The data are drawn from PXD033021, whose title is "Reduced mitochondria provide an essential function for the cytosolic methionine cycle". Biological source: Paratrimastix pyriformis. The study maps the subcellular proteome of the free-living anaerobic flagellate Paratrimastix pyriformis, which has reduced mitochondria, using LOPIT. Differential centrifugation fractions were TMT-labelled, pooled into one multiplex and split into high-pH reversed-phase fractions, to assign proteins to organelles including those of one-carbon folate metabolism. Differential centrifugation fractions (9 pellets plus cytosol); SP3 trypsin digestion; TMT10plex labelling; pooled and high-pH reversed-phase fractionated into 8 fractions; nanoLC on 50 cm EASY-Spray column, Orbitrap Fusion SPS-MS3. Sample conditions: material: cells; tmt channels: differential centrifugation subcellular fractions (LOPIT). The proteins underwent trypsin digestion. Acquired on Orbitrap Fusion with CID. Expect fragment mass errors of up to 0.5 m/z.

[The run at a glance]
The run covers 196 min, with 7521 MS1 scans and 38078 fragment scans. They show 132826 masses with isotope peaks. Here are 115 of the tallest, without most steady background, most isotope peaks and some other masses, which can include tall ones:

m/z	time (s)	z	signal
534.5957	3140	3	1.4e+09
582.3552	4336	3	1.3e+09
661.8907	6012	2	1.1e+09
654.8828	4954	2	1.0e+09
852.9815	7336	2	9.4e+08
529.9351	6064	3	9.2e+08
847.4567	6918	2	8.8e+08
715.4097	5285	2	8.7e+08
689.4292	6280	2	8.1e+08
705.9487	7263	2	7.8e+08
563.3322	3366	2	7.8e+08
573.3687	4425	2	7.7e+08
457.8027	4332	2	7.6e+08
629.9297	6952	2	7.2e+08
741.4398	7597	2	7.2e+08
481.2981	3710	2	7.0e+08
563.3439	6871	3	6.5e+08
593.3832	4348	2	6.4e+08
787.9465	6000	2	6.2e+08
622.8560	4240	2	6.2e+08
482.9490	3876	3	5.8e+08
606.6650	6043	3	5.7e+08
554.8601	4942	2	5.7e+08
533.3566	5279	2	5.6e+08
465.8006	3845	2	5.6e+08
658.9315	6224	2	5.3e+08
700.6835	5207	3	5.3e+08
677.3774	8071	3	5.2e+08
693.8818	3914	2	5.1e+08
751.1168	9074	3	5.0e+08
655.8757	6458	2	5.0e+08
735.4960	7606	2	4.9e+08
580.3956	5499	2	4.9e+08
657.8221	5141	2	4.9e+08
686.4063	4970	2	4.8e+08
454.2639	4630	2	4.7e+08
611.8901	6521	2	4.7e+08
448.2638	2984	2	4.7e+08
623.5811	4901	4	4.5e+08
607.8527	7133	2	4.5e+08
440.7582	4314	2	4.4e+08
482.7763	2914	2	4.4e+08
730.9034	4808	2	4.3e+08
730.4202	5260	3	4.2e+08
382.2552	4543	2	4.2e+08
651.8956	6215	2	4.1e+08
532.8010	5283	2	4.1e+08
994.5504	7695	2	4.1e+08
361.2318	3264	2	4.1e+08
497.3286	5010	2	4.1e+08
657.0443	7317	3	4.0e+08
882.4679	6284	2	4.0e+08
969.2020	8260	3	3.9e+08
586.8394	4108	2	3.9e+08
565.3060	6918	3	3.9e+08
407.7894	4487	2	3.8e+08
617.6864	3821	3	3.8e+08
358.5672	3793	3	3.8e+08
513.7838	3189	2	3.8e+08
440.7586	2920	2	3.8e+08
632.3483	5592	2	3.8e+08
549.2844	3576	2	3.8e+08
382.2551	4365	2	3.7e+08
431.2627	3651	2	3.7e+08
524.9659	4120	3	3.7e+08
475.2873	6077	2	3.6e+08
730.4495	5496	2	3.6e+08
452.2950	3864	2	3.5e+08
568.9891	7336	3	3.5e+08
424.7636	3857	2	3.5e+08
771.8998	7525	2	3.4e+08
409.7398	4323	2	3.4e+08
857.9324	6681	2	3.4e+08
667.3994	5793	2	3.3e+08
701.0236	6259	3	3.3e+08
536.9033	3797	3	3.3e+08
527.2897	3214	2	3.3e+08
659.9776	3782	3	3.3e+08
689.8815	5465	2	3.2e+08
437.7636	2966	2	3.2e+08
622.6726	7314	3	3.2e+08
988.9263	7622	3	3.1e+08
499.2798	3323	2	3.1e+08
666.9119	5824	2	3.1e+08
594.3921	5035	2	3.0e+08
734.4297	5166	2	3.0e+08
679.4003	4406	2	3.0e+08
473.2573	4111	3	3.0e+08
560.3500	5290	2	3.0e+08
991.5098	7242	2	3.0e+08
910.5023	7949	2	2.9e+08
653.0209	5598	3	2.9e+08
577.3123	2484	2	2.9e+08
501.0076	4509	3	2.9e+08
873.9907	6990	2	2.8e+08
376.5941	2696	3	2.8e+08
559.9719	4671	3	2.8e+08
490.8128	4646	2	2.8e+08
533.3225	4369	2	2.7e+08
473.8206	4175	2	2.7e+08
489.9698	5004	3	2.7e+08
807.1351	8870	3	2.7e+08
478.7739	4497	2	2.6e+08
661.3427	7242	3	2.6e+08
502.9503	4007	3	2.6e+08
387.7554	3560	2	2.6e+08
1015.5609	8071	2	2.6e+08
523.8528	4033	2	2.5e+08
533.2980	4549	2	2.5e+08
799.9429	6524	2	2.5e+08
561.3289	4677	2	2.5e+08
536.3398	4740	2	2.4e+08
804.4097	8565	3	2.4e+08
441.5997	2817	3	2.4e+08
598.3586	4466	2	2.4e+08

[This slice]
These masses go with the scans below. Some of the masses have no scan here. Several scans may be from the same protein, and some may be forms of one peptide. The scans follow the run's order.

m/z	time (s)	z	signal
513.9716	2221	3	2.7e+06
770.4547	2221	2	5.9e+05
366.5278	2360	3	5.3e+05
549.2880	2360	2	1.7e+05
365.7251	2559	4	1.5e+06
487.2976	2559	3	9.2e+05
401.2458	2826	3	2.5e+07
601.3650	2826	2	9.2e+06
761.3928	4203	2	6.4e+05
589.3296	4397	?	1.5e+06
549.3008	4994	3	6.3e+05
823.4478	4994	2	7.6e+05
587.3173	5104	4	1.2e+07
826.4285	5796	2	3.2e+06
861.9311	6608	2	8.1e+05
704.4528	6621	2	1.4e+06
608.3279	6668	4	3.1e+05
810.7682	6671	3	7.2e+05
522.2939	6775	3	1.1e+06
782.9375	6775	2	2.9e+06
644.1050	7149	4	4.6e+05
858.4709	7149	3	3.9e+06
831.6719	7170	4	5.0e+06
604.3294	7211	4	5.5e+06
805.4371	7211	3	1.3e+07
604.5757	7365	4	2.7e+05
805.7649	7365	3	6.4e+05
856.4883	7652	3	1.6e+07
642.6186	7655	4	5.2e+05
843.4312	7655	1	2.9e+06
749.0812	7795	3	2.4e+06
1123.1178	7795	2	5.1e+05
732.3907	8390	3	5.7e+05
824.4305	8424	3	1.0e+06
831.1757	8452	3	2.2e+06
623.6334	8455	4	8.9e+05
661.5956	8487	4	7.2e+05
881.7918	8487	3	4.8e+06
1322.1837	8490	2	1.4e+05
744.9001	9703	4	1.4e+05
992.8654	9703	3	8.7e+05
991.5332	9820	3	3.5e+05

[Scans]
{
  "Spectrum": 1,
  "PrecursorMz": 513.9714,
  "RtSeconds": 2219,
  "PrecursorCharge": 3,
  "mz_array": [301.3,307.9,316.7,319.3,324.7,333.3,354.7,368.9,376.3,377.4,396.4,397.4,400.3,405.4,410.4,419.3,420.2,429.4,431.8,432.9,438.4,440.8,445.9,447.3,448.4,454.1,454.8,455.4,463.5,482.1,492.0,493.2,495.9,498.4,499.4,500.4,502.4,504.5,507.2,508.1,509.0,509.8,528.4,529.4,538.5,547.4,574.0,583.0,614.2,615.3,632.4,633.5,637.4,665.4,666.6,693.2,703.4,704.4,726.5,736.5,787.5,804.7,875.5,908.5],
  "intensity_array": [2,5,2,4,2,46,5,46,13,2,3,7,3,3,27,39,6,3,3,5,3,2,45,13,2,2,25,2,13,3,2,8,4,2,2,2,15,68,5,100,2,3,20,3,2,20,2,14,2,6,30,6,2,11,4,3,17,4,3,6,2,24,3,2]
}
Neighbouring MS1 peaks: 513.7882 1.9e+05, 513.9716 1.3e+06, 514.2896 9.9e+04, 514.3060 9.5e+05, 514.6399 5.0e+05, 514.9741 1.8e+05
Likeliest peptide: (+229.16)-AVQHATAQGAK(+229.16)
Confidence: confident
Other possibilities: none
Protein: Phosphoglycerate kinase (PGK, A0SNX2)
Peak identities: 376.3 is y1, 447.3 is y2, 504.5 is y3, 632.4 is y4, 703.4 is y5, 804.7 is y6, 875.5 is y7, 438.4 is y7++, 301.3 is b1, 400.3 is b2, 528.4 is b3, 665.4 is b4, 333.3 is b4++, 736.5 is b5, 368.9 is b5++, 419.3 is b6++, 454.8 is b7++, 547.4 is b9++, 583.0 is b10++, 410.4 is b6-H2O++, 445.9 is b7-H2O++, 500.4 is a3, 508.1 is prec-H2O+++, 377.4 is y1 M+1, 448.4 is y2 M+1, 529.4 is b3 M+1, 633.5 is y4 M+1, 666.6 is b4 M+1, 704.4 is y5 M+1

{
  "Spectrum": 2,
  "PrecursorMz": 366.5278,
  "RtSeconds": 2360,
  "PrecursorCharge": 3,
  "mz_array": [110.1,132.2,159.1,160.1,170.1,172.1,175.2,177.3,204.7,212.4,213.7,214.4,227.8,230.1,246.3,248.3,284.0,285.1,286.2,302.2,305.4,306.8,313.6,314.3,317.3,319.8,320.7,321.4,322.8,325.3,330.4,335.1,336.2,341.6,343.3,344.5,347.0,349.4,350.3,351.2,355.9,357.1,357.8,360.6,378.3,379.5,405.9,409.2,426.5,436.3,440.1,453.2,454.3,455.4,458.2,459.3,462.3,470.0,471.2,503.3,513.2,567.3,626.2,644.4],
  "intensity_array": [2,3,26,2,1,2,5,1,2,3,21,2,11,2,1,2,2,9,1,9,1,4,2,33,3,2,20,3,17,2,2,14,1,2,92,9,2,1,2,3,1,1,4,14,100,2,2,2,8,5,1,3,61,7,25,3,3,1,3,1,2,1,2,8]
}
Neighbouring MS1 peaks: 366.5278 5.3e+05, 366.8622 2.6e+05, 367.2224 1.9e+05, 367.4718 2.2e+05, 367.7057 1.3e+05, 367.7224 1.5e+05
Likeliest peptide: (+229.16)-SHWDPAR
Confidence: confident
Other possibilities: none
Protein: Flavodoxin-ferredoxin fusion protein (PAPYR_13542, A0ABQ8UFS8)
Peak identities: 175.2 is y1, 343.3 is y3, 458.2 is y4, 644.4 is y5, 322.8 is y5++, 317.3 is b1, 454.3 is b2, 227.8 is b2++, 320.7 is b3++, 378.3 is b4++, 462.3 is b6++, 436.3 is b2-H2O, 453.2 is b6-H2O++, 360.6 is prec-H2O+++, 159.1 is imm. W, 455.4 is b2 M+1, 459.3 is y4 M+1

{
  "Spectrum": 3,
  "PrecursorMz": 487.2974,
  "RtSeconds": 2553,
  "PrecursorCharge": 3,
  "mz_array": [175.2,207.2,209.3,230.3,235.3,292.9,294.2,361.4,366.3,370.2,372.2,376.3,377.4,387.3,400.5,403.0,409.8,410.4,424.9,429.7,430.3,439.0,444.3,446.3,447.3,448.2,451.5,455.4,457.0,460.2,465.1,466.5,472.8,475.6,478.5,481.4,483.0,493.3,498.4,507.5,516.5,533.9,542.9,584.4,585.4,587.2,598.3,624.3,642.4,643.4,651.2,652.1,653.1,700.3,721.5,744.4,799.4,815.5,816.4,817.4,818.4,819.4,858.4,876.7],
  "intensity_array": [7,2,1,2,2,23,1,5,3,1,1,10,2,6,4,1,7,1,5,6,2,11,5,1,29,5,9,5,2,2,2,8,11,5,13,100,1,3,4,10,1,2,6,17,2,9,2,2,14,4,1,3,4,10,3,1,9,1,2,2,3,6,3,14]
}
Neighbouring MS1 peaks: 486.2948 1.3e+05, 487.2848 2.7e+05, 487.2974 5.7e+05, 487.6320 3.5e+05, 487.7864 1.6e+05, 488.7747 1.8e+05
Likeliest peptide: (+229.16)-TLPTPHHAK(+229.16)
Confidence: confident
Other possibilities: none
Protein: FERM domain-containing protein (PAPYR_3103, A0ABQ8UT07)
Peak identities: 376.3 is y1, 447.3 is y2, 584.4 is y3, 292.9 is y3++, 818.4 is y5, 409.8 is y5++, 444.3 is b2, 642.4 is b4, 439.0 is b6++, 507.5 is b7++, 542.9 is b8++, 481.4 is prec-H2O+++, 377.4 is y1 M+1, 448.2 is y2 M+1, 585.4 is y3 M+1, 643.4 is b4 M+1

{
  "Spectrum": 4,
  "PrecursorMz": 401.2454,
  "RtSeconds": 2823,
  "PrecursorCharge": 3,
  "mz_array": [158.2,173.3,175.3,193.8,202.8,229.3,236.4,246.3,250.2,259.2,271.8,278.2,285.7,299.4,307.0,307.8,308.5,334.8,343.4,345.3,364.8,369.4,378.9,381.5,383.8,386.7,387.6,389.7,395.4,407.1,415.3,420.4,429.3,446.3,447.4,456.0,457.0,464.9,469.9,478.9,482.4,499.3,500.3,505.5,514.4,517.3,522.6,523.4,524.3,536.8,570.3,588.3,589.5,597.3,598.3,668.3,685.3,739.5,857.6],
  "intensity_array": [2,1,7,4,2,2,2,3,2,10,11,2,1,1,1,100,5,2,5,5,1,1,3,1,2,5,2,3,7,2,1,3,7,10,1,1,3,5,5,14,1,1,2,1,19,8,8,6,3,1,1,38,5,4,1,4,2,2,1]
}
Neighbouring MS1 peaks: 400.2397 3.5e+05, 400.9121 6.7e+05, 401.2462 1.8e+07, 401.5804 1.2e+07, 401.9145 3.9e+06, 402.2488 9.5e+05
Likeliest peptide: (+229.16)-RLDAATVAR
Confidence: confident
Other possibilities: none
Protein: Flavodoxin-ferredoxin fusion protein (PAPYR_13542, A0ABQ8UFS8)
Peak identities: 175.3 is y1, 246.3 is y2, 345.3 is y3, 446.3 is y4, 517.3 is y5, 259.2 is y5++, 588.3 is y6, 193.8 is b1++, 307.8 is b3++, 378.9 is b5++, 857.6 is b6, 478.9 is b7++, 514.4 is b8++, 158.2 is y1-NH3, 500.3 is y5-NH3, 597.3 is b3-NH3, 469.9 is b7-H2O++, 447.4 is y4 M+1, 589.5 is y6 M+1, 598.3 is b3-NH3 M+1

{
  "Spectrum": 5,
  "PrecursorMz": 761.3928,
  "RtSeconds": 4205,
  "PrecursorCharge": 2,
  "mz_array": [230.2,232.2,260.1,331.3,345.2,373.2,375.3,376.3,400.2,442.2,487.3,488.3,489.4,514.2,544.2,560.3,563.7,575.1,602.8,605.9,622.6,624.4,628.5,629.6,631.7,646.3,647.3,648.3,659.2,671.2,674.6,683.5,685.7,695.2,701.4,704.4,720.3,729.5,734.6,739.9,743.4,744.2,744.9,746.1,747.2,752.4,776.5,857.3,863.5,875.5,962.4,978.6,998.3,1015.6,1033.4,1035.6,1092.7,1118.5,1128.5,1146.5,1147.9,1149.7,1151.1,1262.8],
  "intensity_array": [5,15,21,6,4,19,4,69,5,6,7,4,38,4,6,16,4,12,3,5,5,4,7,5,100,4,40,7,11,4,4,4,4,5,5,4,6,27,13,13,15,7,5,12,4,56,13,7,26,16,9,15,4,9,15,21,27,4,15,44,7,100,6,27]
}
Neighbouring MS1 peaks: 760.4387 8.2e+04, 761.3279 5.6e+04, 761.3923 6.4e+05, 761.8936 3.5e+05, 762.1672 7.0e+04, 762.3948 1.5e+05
Likeliest peptide: C(+57.02)VIGGGDSESAIK(+229.16)
Confidence: confident
Other possibilities: none
Protein: Phosphoglycerate kinase (PGK, A0SNX2)
Peak identities: 376.3 is y1, 489.4 is y2, 560.3 is y3, 647.3 is y4, 776.5 is y5, 863.5 is y6, 978.6 is y7, 1035.6 is y8, 1092.7 is y9, 1149.7 is y10, 1262.8 is y11, 631.7 is y11++, 260.1 is b2, 373.2 is b3, 487.3 is b5, 544.2 is b6, 659.2 is b7, 875.5 is b9, 962.4 is b10, 1033.4 is b11, 1146.5 is b12, 1015.6 is b11-H2O, 1128.5 is b12-H2O, 232.2 is a2, 345.2 is a3, 1118.5 is a12, 752.4 is prec-H2O++, 648.3 is y4 M+1

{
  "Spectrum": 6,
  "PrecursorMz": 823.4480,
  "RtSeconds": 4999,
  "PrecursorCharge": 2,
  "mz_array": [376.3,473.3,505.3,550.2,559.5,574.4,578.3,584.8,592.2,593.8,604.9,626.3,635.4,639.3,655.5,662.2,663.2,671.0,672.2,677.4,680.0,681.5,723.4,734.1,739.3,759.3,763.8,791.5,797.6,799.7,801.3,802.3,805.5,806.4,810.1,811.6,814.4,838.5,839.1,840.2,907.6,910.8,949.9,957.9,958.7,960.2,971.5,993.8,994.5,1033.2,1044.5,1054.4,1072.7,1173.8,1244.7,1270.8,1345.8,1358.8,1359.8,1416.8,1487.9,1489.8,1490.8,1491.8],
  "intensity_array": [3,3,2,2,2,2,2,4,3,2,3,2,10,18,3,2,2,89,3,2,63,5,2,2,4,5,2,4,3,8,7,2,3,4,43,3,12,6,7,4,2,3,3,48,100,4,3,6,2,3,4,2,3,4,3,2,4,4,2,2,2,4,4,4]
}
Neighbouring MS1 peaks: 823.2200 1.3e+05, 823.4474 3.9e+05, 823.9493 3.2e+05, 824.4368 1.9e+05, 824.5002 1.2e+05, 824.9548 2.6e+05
Likeliest peptide: (+229.16)-ATATTMTFSEK(+229.16)
Confidence: probable
Other possibilities: none
Protein: Nascent polypeptide-associated complex subunit alpha-like UBA domain-containing protein (PAPYR_12825, A0ABQ8U4Z5)
Peak identities: 376.3 is y1, 505.3 is y2, 592.2 is y3, 739.3 is y4, 971.5 is y6, 1072.7 is y7, 1173.8 is y8, 1244.7 is y9, 1345.8 is y10, 473.3 is b3, 806.4 is b6, 907.6 is b7, 814.4 is prec-H2O++

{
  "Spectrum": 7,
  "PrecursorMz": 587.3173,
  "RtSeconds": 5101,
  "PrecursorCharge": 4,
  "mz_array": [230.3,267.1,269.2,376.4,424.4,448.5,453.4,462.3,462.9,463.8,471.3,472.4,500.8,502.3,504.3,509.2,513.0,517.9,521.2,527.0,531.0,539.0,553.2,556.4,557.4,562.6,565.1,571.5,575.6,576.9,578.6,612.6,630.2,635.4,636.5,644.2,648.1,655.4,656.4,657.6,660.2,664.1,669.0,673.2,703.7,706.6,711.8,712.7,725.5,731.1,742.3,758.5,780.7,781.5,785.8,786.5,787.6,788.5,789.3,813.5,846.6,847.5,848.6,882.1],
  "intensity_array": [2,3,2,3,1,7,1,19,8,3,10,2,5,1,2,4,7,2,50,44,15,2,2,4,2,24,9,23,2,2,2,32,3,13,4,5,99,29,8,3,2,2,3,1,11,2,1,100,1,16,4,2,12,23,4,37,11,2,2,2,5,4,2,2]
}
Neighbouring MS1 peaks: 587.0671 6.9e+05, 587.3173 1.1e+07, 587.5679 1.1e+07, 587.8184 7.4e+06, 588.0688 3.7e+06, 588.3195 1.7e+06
Likeliest peptide: (+229.16)-LGAIAMHEAYGRPDMQK(+229.16)
Confidence: confident
Other possibilities: none
Protein: FERM domain-containing protein (PAPYR_3103, A0ABQ8UT07)
Peak identities: 376.4 is y1, 504.3 is y2, 635.4 is y3, 531.0 is y7++, 612.6 is y8++, 648.1 is y9++, 712.7 is y10++, 780.7 is y11++, 521.2 is y11+++, 846.6 is y12++, 882.1 is y13++, 471.3 is b3, 655.4 is b5, 786.5 is b6, 462.3 is b7++, 527.0 is b8++, 562.6 is b9++, 571.5 is b14+++, 472.4 is b3 M+1, 636.5 is y3 M+1, 656.4 is b5 M+1, 787.6 is b6 M+1

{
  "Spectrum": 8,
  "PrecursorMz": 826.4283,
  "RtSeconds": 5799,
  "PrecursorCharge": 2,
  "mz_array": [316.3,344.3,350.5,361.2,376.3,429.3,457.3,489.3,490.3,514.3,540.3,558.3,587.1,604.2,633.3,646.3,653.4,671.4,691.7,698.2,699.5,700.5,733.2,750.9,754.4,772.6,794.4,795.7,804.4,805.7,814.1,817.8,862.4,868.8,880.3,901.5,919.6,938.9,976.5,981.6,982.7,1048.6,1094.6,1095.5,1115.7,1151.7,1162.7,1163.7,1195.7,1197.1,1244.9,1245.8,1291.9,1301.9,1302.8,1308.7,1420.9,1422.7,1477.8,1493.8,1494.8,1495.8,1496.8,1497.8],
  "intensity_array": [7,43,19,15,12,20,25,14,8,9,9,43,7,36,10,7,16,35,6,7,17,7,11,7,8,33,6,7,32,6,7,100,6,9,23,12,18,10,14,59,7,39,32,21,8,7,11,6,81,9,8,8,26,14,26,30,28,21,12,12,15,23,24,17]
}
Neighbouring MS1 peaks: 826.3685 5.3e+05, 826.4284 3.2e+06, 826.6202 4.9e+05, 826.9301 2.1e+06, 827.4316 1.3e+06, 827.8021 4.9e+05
Likeliest peptide: (+229.16)-NITITFENEEGR
Confidence: confident
Other possibilities: none
Protein: Vacuolar protein sorting 26 (Vps26) (PAPYR_9105, A0ABQ8U997)
Peak identities: 361.2 is y3, 604.2 is y5, 733.2 is y6, 880.3 is y7, 981.6 is y8, 1094.6 is y9, 1195.7 is y10, 1308.7 is y11, 344.3 is b1, 457.3 is b2, 558.3 is b3, 671.4 is b4, 772.6 is b5, 919.6 is b6, 1048.6 is b7, 1162.7 is b8, 1291.9 is b9, 1420.9 is b10, 1477.8 is b11, 862.4 is y7-H2O, 540.3 is b3-H2O, 653.4 is b4-H2O, 754.4 is b5-H2O, 901.5 is b6-H2O, 316.3 is a1, 429.3 is a2, 817.8 is prec-H2O++, 982.7 is y8 M+1, 1095.5 is y9 M+1, 1163.7 is b8 M+1

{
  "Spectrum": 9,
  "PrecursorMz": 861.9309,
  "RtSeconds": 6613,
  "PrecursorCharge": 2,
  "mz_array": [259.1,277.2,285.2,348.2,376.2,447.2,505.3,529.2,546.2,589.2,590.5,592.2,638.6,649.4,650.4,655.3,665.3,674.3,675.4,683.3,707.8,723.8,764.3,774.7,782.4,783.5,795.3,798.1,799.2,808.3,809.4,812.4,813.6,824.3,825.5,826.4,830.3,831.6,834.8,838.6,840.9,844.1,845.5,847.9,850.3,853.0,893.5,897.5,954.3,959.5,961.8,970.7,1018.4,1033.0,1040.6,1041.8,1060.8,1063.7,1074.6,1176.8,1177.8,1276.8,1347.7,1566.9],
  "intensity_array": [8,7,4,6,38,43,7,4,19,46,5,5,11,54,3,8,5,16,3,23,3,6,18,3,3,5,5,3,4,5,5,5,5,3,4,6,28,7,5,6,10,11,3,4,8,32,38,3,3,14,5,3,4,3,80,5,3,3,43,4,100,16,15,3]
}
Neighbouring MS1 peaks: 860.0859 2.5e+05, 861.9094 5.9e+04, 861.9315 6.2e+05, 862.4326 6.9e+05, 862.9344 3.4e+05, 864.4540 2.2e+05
Likeliest peptide: (+42.01)-SFVAVHFEDGSEK(+229.16)
Confidence: confident
Other possibilities: none
Protein: FERM domain-containing protein (PAPYR_3103, A0ABQ8UT07)
Peak identities: 505.3 is y2, 592.2 is y3, 649.4 is y4, 764.3 is y5, 893.5 is y6, 1040.6 is y7, 1177.8 is y8, 589.2 is y8++, 1276.8 is y9, 638.6 is y9++, 1347.7 is y10, 723.8 is y11++, 277.2 is b2, 447.2 is b4, 546.2 is b5, 683.3 is b6, 830.3 is b7, 959.5 is b8, 1074.6 is b9, 259.1 is b2-H2O, 812.4 is b7-H2O, 348.2 is a3, 376.2 is b3 or y1, 674.3 is y10++ or b12++, 853.0 is prec-H2O++, 650.4 is y4 M+1, 1041.8 is y7 M+1

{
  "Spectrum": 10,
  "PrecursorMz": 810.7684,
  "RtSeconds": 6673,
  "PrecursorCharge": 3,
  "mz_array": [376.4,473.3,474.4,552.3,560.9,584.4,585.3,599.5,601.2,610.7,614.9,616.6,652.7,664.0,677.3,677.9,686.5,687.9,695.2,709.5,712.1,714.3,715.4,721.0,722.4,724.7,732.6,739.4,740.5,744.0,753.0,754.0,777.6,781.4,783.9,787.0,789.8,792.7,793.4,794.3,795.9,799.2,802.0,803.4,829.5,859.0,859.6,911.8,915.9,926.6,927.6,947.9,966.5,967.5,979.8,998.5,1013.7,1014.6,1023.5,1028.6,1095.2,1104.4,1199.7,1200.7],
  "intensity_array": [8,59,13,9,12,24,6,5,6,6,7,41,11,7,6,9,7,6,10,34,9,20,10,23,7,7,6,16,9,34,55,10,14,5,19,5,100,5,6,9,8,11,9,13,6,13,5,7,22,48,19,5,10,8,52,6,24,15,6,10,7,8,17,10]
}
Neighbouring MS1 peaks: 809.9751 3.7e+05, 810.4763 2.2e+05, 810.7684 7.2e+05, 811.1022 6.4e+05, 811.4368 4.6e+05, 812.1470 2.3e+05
Likeliest peptide: (+229.16)-M(+15.99)LLAEYHQWSPDLQPK(+229.16)
Confidence: confident
Other possibilities: none
Protein: FERM domain-containing protein (PAPYR_3103, A0ABQ8UT07)
Peak identities: 376.4 is y1, 473.3 is y2, 601.2 is y3, 714.3 is y4, 829.5 is y5, 926.6 is y6, 1013.7 is y7, 1199.7 is y8, 803.4 is b5, 966.5 is b6, 552.3 is b7++, 616.6 is b8++, 709.5 is b9++, 753.0 is b10++, 859.0 is b12++, 915.9 is b13++, 979.8 is b14++, 584.4 is y3-NH3, 744.0 is b10-H2O++, 474.4 is y2 M+1, 715.4 is y4 M+1, 927.6 is y6 M+1, 967.5 is b6 M+1, 1014.6 is y7 M+1, 1200.7 is y8 M+1

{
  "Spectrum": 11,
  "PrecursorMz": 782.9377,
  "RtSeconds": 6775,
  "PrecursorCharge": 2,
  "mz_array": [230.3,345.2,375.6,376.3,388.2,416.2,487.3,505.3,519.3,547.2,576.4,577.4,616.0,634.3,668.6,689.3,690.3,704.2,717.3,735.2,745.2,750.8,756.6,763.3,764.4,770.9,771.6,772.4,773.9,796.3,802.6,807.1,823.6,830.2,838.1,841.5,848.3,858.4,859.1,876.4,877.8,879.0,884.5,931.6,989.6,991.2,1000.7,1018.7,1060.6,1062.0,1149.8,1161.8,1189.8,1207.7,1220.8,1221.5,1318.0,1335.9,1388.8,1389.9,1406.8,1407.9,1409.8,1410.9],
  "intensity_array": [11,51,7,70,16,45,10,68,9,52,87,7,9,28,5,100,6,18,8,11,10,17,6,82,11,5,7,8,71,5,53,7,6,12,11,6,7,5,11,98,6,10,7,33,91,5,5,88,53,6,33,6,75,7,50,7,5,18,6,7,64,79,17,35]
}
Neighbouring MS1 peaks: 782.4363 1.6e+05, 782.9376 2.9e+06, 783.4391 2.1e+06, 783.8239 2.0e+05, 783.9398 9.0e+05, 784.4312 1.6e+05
Likeliest peptide: (+229.16)-DAMSEILAEK(+229.16)
Confidence: confident
Other possibilities: none
Protein: Flavodoxin-ferredoxin fusion protein (PAPYR_13542, A0ABQ8UFS8)
Peak identities: 376.3 is y1, 505.3 is y2, 576.4 is y3, 689.3 is y4, 802.6 is y5, 931.6 is y6, 1018.7 is y7, 1149.8 is y8, 1220.8 is y9, 345.2 is b1, 416.2 is b2, 547.2 is b3, 634.3 is b4, 763.3 is b5, 876.4 is b6, 989.6 is b7, 1060.6 is b8, 487.3 is y2-H2O, 1000.7 is y7-H2O, 745.2 is b5-H2O, 858.4 is b6-H2O, 388.2 is a2, 519.3 is a3, 773.9 is prec-H2O++, 577.4 is y3 M+1, 690.3 is y4 M+1, 764.4 is b5 M+1

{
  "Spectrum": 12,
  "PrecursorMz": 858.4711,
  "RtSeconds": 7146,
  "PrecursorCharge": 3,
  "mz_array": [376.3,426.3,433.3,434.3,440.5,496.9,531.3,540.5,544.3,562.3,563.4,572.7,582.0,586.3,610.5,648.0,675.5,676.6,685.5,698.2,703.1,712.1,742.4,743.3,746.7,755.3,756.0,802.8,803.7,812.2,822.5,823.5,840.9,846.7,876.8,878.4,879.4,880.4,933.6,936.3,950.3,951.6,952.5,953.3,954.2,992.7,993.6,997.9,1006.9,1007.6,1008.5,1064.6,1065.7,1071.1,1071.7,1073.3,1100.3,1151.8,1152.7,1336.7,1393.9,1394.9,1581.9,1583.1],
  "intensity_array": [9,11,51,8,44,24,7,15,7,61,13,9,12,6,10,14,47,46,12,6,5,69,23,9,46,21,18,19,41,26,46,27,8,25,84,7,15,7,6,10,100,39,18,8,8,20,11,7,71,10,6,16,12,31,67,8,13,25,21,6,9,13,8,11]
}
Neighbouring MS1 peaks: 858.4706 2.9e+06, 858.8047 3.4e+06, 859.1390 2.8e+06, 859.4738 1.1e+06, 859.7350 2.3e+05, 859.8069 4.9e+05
Likeliest peptide: (+229.16)-LENVGHISTGGGASLEFLEGK(+229.16)
Confidence: confident
Other possibilities: none
Protein: Phosphoglycerate kinase (PGK, A0SNX2)
Peak identities: 376.3 is y1, 433.3 is y2, 562.3 is y3, 675.5 is y4, 822.5 is y5, 951.6 is y6, 1064.6 is y7, 1151.8 is y8, 1336.7 is y11, 1393.9 is y12, 1581.9 is y14, 586.3 is b3, 685.5 is b4, 742.4 is b5, 879.4 is b6, 440.5 is b6++, 992.7 is b7, 496.9 is b7++, 540.5 is b8++, 648.0 is b11++, 712.1 is b13++, 755.3 is b14++, 812.2 is b15++, 876.8 is b16++, 950.3 is b17++, 1006.9 is b18++, 1071.1 is b19++, 544.3 is y3-H2O, 933.6 is y6-H2O, 610.5 is b10-H2O++, 703.1 is b13-H2O++, 746.7 is b14-H2O++, 434.3 is y2 M+1, 563.4 is y3 M+1, 743.3 is b5 M+1, 823.5 is y5 M+1, 880.4 is b6 M+1, 952.5 is y6 M+1, 993.6 is b7 M+1, 1065.7 is y7 M+1, 1152.7 is y8 M+1

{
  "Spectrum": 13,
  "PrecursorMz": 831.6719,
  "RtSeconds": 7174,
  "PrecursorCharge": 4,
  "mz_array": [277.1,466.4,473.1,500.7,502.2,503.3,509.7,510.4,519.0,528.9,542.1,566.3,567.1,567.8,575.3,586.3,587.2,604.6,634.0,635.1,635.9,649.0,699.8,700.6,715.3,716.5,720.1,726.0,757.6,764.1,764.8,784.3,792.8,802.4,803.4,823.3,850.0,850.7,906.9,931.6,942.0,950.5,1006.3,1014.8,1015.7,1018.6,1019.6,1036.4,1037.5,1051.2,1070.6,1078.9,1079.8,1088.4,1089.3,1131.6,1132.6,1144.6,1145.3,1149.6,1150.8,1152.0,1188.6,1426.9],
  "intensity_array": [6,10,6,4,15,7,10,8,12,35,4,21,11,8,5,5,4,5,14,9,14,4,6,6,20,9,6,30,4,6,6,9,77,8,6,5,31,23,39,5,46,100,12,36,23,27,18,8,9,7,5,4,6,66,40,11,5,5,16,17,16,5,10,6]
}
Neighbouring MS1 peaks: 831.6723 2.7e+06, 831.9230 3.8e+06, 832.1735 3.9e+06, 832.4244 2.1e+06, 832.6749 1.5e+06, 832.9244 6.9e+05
Likeliest peptide: (+229.16)-QDIESFSIFESIDGQEHC(+57.02)LK(+229.16)PTER
Confidence: confident
Other possibilities: none
Protein: FERM domain-containing protein (PAPYR_3103, A0ABQ8UT07)
Peak identities: 502.2 is y4, 699.8 is y9++, 764.1 is y10++, 850.0 is y12++, 906.9 is y13++, 634.0 is y14+++, 1014.8 is y15++, 1088.4 is y16++, 726.0 is y16+++, 1144.6 is y17++, 1188.6 is y18++, 473.1 is b2, 586.3 is b3, 715.3 is b4, 802.4 is b5, 1036.4 is b7, 519.0 is b7++, 1149.6 is b8, 784.3 is b5-H2O, 1018.6 is b7-H2O, 1131.6 is b8-H2O, 567.1 is y12+++ or y7++, 792.8 is y18+++ or y11++, 1019.6 is b7-H2O M+1, 1150.8 is b8 M+1

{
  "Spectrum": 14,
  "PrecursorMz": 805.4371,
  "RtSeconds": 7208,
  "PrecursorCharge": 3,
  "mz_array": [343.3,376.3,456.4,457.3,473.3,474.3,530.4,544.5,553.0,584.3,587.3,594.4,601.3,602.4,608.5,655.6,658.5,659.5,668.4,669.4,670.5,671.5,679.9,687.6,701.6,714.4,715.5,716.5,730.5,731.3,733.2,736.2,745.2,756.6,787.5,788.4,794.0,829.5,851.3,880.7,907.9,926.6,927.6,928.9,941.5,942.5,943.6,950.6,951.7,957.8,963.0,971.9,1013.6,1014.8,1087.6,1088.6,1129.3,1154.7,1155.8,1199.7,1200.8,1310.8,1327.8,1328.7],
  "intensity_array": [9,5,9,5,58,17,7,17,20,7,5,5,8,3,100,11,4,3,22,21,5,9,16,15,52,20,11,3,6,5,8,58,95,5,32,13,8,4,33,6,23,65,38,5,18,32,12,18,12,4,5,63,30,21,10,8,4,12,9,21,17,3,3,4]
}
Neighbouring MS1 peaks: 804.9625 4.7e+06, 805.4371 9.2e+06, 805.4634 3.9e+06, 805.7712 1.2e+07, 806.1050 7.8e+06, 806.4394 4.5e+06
Compared with scan 10, this peptide measures about 15.99 Da lighter. Shared peaks include scan 10's y1, y2, y3, y4, y5, y6, y7 and y8. Shifted by that mass, divided by the ion's charge: that scan's b5 to 787.5, b6 to 950.6, b7++ to 544.5, b8++ to 608.5, b9++ to 701.6.
Likeliest peptide: (+229.16)-MLLAEYHQWSPDLQPK(+229.16)
Confidence: confident
Other possibilities: none
Protein: FERM domain-containing protein (PAPYR_3103, A0ABQ8UT07)
Peak identities: 376.3 is y1, 473.3 is y2, 601.3 is y3, 714.4 is y4, 829.5 is y5, 926.6 is y6, 1013.6 is y7, 1199.7 is y8, 1327.8 is y9, 733.2 is y10++, 587.3 is b3, 658.5 is b4, 787.5 is b5, 950.6 is b6, 1087.6 is b7, 544.5 is b7++, 608.5 is b8++, 701.6 is b9++, 745.2 is b10++, 851.3 is b12++, 907.9 is b13++, 971.9 is b14++, 584.3 is y3-NH3, 456.4 is b2-H2O or y2-NH3, 602.4 is y3 M+1, 715.5 is y4 M+1, 788.4 is b5 M+1, 927.6 is y6 M+1, 951.7 is b6 M+1, 1088.6 is b7 M+1, 1200.8 is y8 M+1

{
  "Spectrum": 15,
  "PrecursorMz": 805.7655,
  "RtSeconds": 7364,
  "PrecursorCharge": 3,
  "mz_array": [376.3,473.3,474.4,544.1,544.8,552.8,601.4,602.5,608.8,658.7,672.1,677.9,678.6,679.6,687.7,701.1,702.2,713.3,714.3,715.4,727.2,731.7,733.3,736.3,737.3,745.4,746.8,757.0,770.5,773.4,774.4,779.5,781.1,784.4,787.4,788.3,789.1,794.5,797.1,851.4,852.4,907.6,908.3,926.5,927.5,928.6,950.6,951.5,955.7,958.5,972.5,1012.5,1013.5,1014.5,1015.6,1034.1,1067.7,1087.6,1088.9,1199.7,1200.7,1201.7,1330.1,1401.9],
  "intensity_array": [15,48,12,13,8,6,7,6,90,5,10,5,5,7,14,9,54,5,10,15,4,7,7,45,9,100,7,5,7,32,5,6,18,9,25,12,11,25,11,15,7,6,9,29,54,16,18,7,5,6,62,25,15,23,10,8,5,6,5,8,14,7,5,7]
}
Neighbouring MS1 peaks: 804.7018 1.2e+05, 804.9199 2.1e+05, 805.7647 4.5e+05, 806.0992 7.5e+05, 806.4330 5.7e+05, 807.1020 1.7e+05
Against scan 14, this peptide measures about 0.99 Da heavier. The peaks in common include that scan's b13++, y1, y2, y3, y6, y7, y8 and y10++.
Likeliest peptide: (+229.16)-MLLAEYHQ(+0.98)WSPDLQPK(+229.16)
Confidence: probable
Other possibilities: (+229.16)-MLLAEYHQWSPDLQ(+0.98)PK(+229.16), unlikely
Protein: FERM domain-containing protein (PAPYR_3103, A0ABQ8UT07)
Peak identities under the best match: 376.3 is y1, 473.3 is y2, 601.4 is y3, 926.5 is y6, 1013.5 is y7, 1199.7 is y8, 733.3 is y10++, 787.4 is b5, 950.6 is b6, 1087.6 is b7, 608.8 is b8++, 702.2 is b9++, 745.4 is b10++, 851.4 is b12++, 908.3 is b13++, 972.5 is b14++, 788.3 is b5 M+1, 951.5 is b6 M+1

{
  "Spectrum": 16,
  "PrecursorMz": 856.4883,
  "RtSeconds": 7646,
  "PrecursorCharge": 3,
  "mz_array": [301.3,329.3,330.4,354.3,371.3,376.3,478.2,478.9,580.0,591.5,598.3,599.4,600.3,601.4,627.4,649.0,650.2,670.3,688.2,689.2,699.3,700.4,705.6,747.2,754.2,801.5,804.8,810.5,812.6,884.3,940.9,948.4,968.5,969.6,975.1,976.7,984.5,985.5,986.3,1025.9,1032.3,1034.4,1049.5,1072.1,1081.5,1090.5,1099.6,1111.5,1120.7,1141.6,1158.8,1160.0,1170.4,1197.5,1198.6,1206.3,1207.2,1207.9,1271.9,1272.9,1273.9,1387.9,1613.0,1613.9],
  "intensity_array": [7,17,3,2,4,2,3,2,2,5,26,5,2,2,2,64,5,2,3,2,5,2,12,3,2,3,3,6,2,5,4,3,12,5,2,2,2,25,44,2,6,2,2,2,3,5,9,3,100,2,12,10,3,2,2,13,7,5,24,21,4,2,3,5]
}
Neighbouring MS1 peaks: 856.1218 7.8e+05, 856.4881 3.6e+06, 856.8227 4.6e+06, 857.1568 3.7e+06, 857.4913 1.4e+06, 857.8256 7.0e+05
Likeliest peptide: (+229.16)-VPGDK(+229.16)PEDLPLFLSTEPVR
Confidence: confident
Other possibilities: none
Protein: Vacuolar protein sorting 26 (Vps26) (PAPYR_9105, A0ABQ8U997)
Peak identities: 371.3 is y3, 801.5 is y7, 948.4 is y8, 1158.8 is y10, 1271.9 is y11, 1613.0 is y14, 985.5 is y15++, 329.3 is b1, 598.3 is b4, 591.5 is b7++, 649.0 is b8++, 705.6 is b9++, 754.2 is b10++, 810.5 is b11++, 884.3 is b12++, 940.9 is b13++, 1197.5 is b18++, 976.7 is y15-H2O++, 599.4 is b4 M+1, 1272.9 is y11 M+1

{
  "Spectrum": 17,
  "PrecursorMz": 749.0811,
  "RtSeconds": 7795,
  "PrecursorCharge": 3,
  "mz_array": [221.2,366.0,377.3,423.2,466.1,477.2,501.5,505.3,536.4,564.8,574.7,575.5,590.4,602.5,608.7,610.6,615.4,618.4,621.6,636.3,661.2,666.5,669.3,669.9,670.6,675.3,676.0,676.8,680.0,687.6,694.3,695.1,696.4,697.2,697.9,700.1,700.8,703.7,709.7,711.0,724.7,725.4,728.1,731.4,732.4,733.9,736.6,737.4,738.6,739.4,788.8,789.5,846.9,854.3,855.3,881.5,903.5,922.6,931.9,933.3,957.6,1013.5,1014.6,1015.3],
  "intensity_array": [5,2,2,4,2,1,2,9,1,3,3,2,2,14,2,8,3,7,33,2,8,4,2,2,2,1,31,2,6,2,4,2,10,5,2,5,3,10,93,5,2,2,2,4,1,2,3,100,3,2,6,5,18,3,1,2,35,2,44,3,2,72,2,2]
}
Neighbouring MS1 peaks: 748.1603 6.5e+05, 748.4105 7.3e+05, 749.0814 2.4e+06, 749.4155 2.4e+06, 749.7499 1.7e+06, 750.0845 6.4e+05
Likeliest peptide: (+229.16)-K(+229.16)PVFAFATAGQDLGYTT
Confidence: confident
Other possibilities: none
Protein: Flavodoxin-ferredoxin fusion protein (PAPYR_13542, A0ABQ8UFS8)
Peak identities: 221.2 is y2, 669.3 is y6, 854.3 is y8, 661.2 is b8++, 696.4 is b9++, 846.9 is b12++, 903.5 is b13++, 931.9 is b14++, 1013.5 is b15++, 423.2 is y4-H2O, 666.5 is b2-H2O, 855.3 is y8 M+1

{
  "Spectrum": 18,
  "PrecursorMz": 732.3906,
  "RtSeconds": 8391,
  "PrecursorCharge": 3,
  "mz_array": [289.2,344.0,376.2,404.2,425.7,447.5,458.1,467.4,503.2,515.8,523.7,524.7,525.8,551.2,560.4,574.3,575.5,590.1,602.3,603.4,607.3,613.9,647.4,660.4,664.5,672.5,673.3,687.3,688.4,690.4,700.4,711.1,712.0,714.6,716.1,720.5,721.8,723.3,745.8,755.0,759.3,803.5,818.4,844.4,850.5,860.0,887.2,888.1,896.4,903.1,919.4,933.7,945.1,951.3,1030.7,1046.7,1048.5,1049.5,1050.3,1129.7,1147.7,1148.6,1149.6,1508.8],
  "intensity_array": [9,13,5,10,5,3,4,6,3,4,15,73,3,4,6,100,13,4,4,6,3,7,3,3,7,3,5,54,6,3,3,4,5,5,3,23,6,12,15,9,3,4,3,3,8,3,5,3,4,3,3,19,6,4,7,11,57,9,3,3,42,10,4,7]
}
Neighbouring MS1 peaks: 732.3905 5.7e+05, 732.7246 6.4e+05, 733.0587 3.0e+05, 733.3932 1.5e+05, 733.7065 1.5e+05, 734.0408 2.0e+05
Likeliest peptide: (+229.16)-LFLGGTDLTPTYPSVN(+0.98)NR
Confidence: likely
Other possibilities: (+229.16)-LFLGGTDLTPTYPSVNN(+0.98)R, unlikely
Protein: Vacuolar protein sorting 26 (Vps26) (PAPYR_9105, A0ABQ8U997)
Peak identities under the best match: 289.2 is y2, 404.2 is y3, 503.2 is y4, 687.3 is y6, 850.5 is y7, 425.7 is y7++, 1048.5 is y9, 524.7 is y9++, 603.4 is b3, 660.4 is b4, 933.7 is b7, 1046.7 is b8, 1147.7 is b9, 574.3 is b9++, 673.3 is b11++, 1508.8 is b12, 755.0 is b12++, 803.5 is b13++, 896.4 is b15++, 1129.7 is b9-H2O, 613.9 is b10-H2O++, 664.5 is b11-H2O++, 745.8 is b12-H2O++, 945.1 is b16-H2O++, 688.4 is y6 M+1, 1049.5 is y9 M+1, 1148.6 is b9 M+1

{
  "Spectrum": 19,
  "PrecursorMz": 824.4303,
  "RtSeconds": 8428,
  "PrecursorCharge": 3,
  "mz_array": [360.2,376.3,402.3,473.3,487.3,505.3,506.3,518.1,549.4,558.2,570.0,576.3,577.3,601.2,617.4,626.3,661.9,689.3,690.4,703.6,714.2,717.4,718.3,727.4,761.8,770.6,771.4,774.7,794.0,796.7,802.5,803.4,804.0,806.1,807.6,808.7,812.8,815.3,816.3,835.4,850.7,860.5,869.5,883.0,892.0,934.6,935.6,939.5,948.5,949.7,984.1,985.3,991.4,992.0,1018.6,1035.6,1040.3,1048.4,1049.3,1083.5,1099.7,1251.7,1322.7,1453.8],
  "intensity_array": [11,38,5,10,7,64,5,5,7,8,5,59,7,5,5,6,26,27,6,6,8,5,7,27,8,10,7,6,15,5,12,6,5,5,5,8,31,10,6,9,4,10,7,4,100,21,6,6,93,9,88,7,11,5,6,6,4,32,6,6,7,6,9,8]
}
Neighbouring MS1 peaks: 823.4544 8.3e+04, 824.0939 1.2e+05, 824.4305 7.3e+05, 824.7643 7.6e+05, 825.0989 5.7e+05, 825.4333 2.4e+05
Against scan 11, the neutral mass is about 906.41 Da heavier. The peaks in common include scan 11's y1, y2, y3, y4 and y5. Shifted by that mass: scan 11's b1 to 1251.7 (b10 here), b2 to 1322.7 (b11 here), b3 to 1453.8 (b12 here).
Likeliest peptide: (+229.16)-AGQDLGYTTDAMSEILAEK(+229.16)
Confidence: confident
Other possibilities: none
Protein: Flavodoxin-ferredoxin fusion protein (PAPYR_13542, A0ABQ8UFS8)
Peak identities: 376.3 is y1, 505.3 is y2, 576.3 is y3, 689.3 is y4, 802.5 is y5, 601.2 is b4, 714.2 is b5, 934.6 is b7, 1035.6 is b8, 1251.7 is b10, 626.3 is b10++, 1322.7 is b11, 661.9 is b11++, 1453.8 is b12, 727.4 is b12++, 770.6 is b13++, 835.4 is b14++, 892.0 is b15++, 948.5 is b16++, 984.1 is b17++, 1048.4 is b18++, 487.3 is y2-H2O, 558.2 is y3-H2O, 617.4 is b10-H2O++, 883.0 is b15-H2O++, 939.5 is b16-H2O++, 506.3 is y2 M+1, 577.3 is y3 M+1, 690.4 is y4 M+1, 803.4 is y5 M+1, 935.6 is b7 M+1

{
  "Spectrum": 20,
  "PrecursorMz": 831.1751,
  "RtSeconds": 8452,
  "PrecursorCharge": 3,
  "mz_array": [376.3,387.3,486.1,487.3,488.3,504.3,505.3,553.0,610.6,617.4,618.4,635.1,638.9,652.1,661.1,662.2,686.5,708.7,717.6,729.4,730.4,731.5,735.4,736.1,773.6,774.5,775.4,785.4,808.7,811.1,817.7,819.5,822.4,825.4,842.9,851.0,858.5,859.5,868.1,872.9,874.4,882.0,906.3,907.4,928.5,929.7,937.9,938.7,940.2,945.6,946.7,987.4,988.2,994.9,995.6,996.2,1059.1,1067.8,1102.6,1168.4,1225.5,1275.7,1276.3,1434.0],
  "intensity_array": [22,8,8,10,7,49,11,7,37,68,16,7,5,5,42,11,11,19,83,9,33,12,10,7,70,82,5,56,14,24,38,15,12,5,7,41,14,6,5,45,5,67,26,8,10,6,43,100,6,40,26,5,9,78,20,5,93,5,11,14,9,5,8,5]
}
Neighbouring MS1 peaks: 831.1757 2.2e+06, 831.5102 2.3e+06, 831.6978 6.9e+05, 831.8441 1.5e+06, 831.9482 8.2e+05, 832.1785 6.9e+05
Likeliest peptide: (+229.16)-K(+229.16)FAVAEDTLISQLIQK(+229.16)
Confidence: confident
Other possibilities: none
Protein: FERM domain-containing protein (PAPYR_3103, A0ABQ8UT07)
Peak identities: 376.3 is y1, 504.3 is y2, 617.4 is y3, 730.4 is y4, 858.5 is y5, 945.6 is y6, 553.0 is b6++, 610.6 is b7++, 661.1 is b8++, 717.6 is b9++, 774.5 is b10++, 817.7 is b11++, 882.0 is b12++, 937.9 is b13++, 994.9 is b14++, 1059.1 is b15++, 487.3 is y2-NH3, 928.5 is y6-NH3, 652.1 is b8-H2O++, 808.7 is b11-H2O++, 825.4 is prec-H2O+++, 505.3 is y2 M+1, 618.4 is y3 M+1, 731.5 is y4 M+1, 859.5 is y5 M+1, 946.7 is y6 M+1

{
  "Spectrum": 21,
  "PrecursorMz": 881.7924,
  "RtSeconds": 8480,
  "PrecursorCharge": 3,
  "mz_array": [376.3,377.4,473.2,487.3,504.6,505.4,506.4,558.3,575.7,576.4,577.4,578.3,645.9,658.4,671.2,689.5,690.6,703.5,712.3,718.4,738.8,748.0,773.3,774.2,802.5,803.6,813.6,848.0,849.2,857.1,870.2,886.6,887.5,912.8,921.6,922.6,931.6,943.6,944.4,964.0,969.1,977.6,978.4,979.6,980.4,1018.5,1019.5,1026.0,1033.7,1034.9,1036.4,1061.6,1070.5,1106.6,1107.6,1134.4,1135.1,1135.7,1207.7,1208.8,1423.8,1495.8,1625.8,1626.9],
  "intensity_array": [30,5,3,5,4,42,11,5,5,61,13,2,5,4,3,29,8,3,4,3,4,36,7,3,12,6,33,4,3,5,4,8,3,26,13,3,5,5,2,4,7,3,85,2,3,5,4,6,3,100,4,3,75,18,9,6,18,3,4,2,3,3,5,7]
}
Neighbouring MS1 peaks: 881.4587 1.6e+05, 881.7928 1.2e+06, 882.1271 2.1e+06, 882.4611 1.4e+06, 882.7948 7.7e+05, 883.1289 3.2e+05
Relative to scan 19, this peptide measures about 172.09 Da heavier. Shared peaks include scan 19's y1, y2, y3, y4 and y5. Moved by the same mass: that scan's b4 to 773.3 (b6 here), b5 to 886.6 (b7 here), b7 to 1106.6 (b9 here), b8 to 1207.7 (b10 here), b10 to 1423.8 (b12 here).
Likeliest peptide: (+229.16)-ATAGQDLGYTTDAMSEILAEK(+229.16)
Confidence: confident
Other possibilities: none
Protein: Flavodoxin-ferredoxin fusion protein (PAPYR_13542, A0ABQ8UFS8)
Peak identities: 376.3 is y1, 505.4 is y2, 576.4 is y3, 689.5 is y4, 802.5 is y5, 931.6 is y6, 1018.5 is y7, 473.2 is b3, 658.4 is b5, 773.3 is b6, 886.6 is b7, 943.6 is b8, 1106.6 is b9, 1207.7 is b10, 1423.8 is b12, 748.0 is b13++, 1625.8 is b14, 813.6 is b14++, 857.1 is b15++, 921.6 is b16++, 978.4 is b17++, 1034.9 is b18++, 1070.5 is b19++, 487.3 is y2-H2O, 558.3 is y3-H2O, 645.9 is b11-H2O++, 703.5 is b12-H2O++, 848.0 is b15-H2O++, 912.8 is b16-H2O++, 377.4 is y1 M+1, 506.4 is y2 M+1, 577.4 is y3 M+1, 690.6 is y4 M+1, 774.2 is b6 M+1, 803.6 is y5 M+1, 887.5 is b7 M+1, 944.4 is b8 M+1, 1019.5 is y7 M+1, 1107.6 is b9 M+1, 1208.8 is b10 M+1

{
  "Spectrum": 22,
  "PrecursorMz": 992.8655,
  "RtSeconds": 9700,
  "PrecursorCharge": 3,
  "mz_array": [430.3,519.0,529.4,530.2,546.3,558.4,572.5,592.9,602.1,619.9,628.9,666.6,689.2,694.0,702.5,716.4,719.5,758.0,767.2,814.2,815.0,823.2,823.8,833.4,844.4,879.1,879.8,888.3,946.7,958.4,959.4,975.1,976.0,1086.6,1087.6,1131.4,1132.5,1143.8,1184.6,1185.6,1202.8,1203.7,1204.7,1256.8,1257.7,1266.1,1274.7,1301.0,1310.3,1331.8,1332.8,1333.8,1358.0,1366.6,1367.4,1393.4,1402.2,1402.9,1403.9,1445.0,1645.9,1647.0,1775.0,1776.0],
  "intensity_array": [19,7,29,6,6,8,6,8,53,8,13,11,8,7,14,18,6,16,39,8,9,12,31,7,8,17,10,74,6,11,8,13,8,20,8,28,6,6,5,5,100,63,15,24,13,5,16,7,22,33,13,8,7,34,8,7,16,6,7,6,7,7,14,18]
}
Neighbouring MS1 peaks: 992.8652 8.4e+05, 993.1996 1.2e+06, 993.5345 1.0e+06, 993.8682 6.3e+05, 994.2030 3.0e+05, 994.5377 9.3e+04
Likeliest peptide: (+229.16)-TVVW(+3.99)NGPVGIFEIEPFNQGTQAIAR
Confidence: probable
Other possibilities: none
Protein: Phosphoglycerate kinase (PGK, A0SNX2)
Peak identities: 558.4 is y5, 716.4 is y7, 844.4 is y8, 958.4 is y9, 1202.8 is y11, 602.1 is y11++, 1331.8 is y12, 666.6 is y12++, 1445.0 is y13, 529.4 is b3, 719.5 is b4, 833.4 is b5, 1086.6 is b8, 1143.8 is b9, 1256.8 is b10, 628.9 is b10++, 1403.9 is b11, 767.2 is b12++, 1645.9 is b13, 823.8 is b13++, 1775.0 is b14, 888.3 is b14++, 1131.4 is b18++, 1366.6 is b23++, 1402.2 is b24++, 1184.6 is y11-H2O, 1185.6 is y11-NH3, 758.0 is b12-H2O++, 879.1 is b14-H2O++, 430.3 is y4 or b2, 702.5 is b11++ or b4-NH3, 959.4 is y9 M+1, 1087.6 is b8 M+1, 1203.7 is y11 M+1, 1257.7 is b10 M+1, 1332.8 is y12 M+1, 1647.0 is b13 M+1, 1776.0 is b14 M+1

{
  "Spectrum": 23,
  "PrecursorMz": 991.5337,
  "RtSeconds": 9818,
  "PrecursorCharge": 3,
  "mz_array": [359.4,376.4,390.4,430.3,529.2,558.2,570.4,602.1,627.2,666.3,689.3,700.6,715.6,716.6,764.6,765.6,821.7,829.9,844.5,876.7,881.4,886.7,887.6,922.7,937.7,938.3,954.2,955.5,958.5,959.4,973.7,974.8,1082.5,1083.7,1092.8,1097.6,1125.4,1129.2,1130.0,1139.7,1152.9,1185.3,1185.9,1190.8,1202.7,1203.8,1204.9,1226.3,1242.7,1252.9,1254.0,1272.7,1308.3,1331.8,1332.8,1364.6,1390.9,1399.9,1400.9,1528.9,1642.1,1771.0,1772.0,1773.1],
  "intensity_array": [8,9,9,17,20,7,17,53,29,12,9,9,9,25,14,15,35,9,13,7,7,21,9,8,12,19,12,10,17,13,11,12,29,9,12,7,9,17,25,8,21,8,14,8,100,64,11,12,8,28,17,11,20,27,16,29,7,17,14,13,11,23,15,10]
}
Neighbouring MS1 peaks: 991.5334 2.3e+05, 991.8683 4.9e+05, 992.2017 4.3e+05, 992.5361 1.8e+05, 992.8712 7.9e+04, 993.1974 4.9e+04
Compared with scan 22, this peptide measures about 4.00 Da lighter. The peaks in common include scan 22's y5, y7, y8, y9, y11, y11++, y12 and y12++. Shifted by that mass: scan 22's b4 to 715.6, b8 to 1082.5, b9 to 1139.7, b10 to 1252.9, b13 to 1642.1.
Likeliest peptide: (+229.16)-TVVWNGPVGIFEIEPFNQGTQAIAR
Confidence: confident
Other possibilities: none
Protein: Phosphoglycerate kinase (PGK, A0SNX2)
Peak identities: 359.4 is y3, 558.2 is y5, 716.6 is y7, 844.5 is y8, 958.5 is y9, 1202.7 is y11, 602.1 is y11++, 1331.8 is y12, 666.3 is y12++, 1130.0 is y21++, 715.6 is b4, 1082.5 is b8, 1139.7 is b9, 1252.9 is b10, 1528.9 is b12, 1642.1 is b13, 821.7 is b13++, 1771.0 is b14, 1129.2 is b18++, 1364.6 is b23++, 1390.9 is b24-H2O++, 430.3 is y4 or b2, 1399.9 is b11 or b24++, 959.4 is y9 M+1, 1083.7 is b8 M+1, 1203.8 is y11 M+1, 1254.0 is b10 M+1, 1332.8 is y12 M+1, 1772.0 is b14 M+1

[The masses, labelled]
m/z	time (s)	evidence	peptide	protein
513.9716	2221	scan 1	(+229.16)-AVQHATAQGAK(+229.16)	PGK
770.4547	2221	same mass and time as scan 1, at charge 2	(+229.16)-AVQHATAQGAK(+229.16)	PGK
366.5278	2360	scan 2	(+229.16)-SHWDPAR	Flavodoxin-ferredoxin fusion protein (A0ABQ8UFS8)
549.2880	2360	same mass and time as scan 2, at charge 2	(+229.16)-SHWDPAR	Flavodoxin-ferredoxin fusion protein (A0ABQ8UFS8)
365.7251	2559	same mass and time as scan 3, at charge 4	(+229.16)-TLPTPHHAK(+229.16)	FERM domain-containing protein (A0ABQ8UT07)
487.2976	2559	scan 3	(+229.16)-TLPTPHHAK(+229.16)	FERM domain-containing protein (A0ABQ8UT07)
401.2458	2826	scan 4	(+229.16)-RLDAATVAR	Flavodoxin-ferredoxin fusion protein (A0ABQ8UFS8)
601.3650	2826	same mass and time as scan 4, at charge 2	(+229.16)-RLDAATVAR	Flavodoxin-ferredoxin fusion protein (A0ABQ8UFS8)
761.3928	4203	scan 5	C(+57.02)VIGGGDSESAIK(+229.16)	PGK
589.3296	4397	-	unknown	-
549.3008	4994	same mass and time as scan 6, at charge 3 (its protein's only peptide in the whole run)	(+229.16)-ATATTMTFSEK(+229.16)	Nascent polypeptide-associated complex subunit alpha-like UBA domain-containing protein (A0ABQ8U4Z5) (rests on one peptide)
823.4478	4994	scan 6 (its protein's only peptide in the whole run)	(+229.16)-ATATTMTFSEK(+229.16)	Nascent polypeptide-associated complex subunit alpha-like UBA domain-containing protein (A0ABQ8U4Z5) (rests on one peptide)
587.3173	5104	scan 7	(+229.16)-LGAIAMHEAYGRPDMQK(+229.16)	FERM domain-containing protein (A0ABQ8UT07)
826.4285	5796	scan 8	(+229.16)-NITITFENEEGR	Vacuolar protein sorting 26 (Vps26) (A0ABQ8U997)
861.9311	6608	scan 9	(+42.01)-SFVAVHFEDGSEK(+229.16)	FERM domain-containing protein (A0ABQ8UT07)
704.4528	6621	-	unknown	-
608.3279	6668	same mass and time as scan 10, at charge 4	(+229.16)-M(+15.99)LLAEYHQWSPDLQPK(+229.16)	FERM domain-containing protein (A0ABQ8UT07)
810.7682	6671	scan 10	(+229.16)-M(+15.99)LLAEYHQWSPDLQPK(+229.16)	FERM domain-containing protein (A0ABQ8UT07)
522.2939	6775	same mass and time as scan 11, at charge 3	(+229.16)-DAMSEILAEK(+229.16)	Flavodoxin-ferredoxin fusion protein (A0ABQ8UFS8)
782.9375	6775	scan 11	(+229.16)-DAMSEILAEK(+229.16)	Flavodoxin-ferredoxin fusion protein (A0ABQ8UFS8)
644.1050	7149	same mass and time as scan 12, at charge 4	(+229.16)-LENVGHISTGGGASLEFLEGK(+229.16)	PGK
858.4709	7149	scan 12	(+229.16)-LENVGHISTGGGASLEFLEGK(+229.16)	PGK
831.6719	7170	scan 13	(+229.16)-QDIESFSIFESIDGQEHC(+57.02)LK(+229.16)PTER	FERM domain-containing protein (A0ABQ8UT07)
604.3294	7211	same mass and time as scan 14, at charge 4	(+229.16)-MLLAEYHQWSPDLQPK(+229.16)	FERM domain-containing protein (A0ABQ8UT07)
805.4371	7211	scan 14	(+229.16)-MLLAEYHQWSPDLQPK(+229.16)	FERM domain-containing protein (A0ABQ8UT07)
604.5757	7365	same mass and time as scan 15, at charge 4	(+229.16)-MLLAEYHQ(+0.98)WSPDLQPK(+229.16) (site uncertain)	FERM domain-containing protein (A0ABQ8UT07)
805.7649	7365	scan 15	(+229.16)-MLLAEYHQ(+0.98)WSPDLQPK(+229.16) (site uncertain)	FERM domain-containing protein (A0ABQ8UT07)
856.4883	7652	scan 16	(+229.16)-VPGDK(+229.16)PEDLPLFLSTEPVR	Vacuolar protein sorting 26 (Vps26) (A0ABQ8U997)
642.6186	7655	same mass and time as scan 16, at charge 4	(+229.16)-VPGDK(+229.16)PEDLPLFLSTEPVR	Vacuolar protein sorting 26 (Vps26) (A0ABQ8U997)
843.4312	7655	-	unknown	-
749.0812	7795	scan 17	(+229.16)-K(+229.16)PVFAFATAGQDLGYTT	Flavodoxin-ferredoxin fusion protein (A0ABQ8UFS8)
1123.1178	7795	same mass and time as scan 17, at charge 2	(+229.16)-K(+229.16)PVFAFATAGQDLGYTT	Flavodoxin-ferredoxin fusion protein (A0ABQ8UFS8)
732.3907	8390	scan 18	(+229.16)-LFLGGTDLTPTYPSVN(+0.98)NR (site uncertain)	Vacuolar protein sorting 26 (Vps26) (A0ABQ8U997)
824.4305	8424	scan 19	(+229.16)-AGQDLGYTTDAMSEILAEK(+229.16)	Flavodoxin-ferredoxin fusion protein (A0ABQ8UFS8)
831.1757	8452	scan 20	(+229.16)-K(+229.16)FAVAEDTLISQLIQK(+229.16)	FERM domain-containing protein (A0ABQ8UT07)
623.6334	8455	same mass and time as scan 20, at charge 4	(+229.16)-K(+229.16)FAVAEDTLISQLIQK(+229.16)	FERM domain-containing protein (A0ABQ8UT07)
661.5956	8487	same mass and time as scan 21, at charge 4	(+229.16)-ATAGQDLGYTTDAMSEILAEK(+229.16)	Flavodoxin-ferredoxin fusion protein (A0ABQ8UFS8)
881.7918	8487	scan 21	(+229.16)-ATAGQDLGYTTDAMSEILAEK(+229.16)	Flavodoxin-ferredoxin fusion protein (A0ABQ8UFS8)
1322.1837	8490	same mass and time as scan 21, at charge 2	(+229.16)-ATAGQDLGYTTDAMSEILAEK(+229.16)	Flavodoxin-ferredoxin fusion protein (A0ABQ8UFS8)
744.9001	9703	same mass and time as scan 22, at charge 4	(+229.16)-TVVW(+3.99)NGPVGIFEIEPFNQGTQAIAR	PGK
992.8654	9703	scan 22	(+229.16)-TVVW(+3.99)NGPVGIFEIEPFNQGTQAIAR	PGK
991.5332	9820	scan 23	(+229.16)-TVVWNGPVGIFEIEPFNQGTQAIAR	PGK

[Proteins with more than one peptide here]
- Scans 1, 5, 12, 22 and 23: 4 peptides of Phosphoglycerate kinase (PGK, A0SNX2). These scans cover residues 316-364 and 368-388 of its 401 residues.
- Scans 2, 4, 11, 17, 19 and 21: 6 peptides of Flavodoxin-ferredoxin fusion protein (PAPYR_13542, A0ABQ8UFS8). These scans cover residues 80-115 and 164-170 of its 322 residues.
- Scans 3, 7, 9, 10, 13, 14, 15 and 20: 6 peptides of FERM domain-containing protein (PAPYR_3103, A0ABQ8UT07). These scans cover residues 2-30, 39-62, 115-131 and 163-187 of its 352 residues.
- Scans 8, 16 and 18: 3 peptides of Vacuolar protein sorting 26 (Vps26) (PAPYR_9105, A0ABQ8U997). These scans cover residues 17-28, 33-51 and 252-269 of its 301 residues.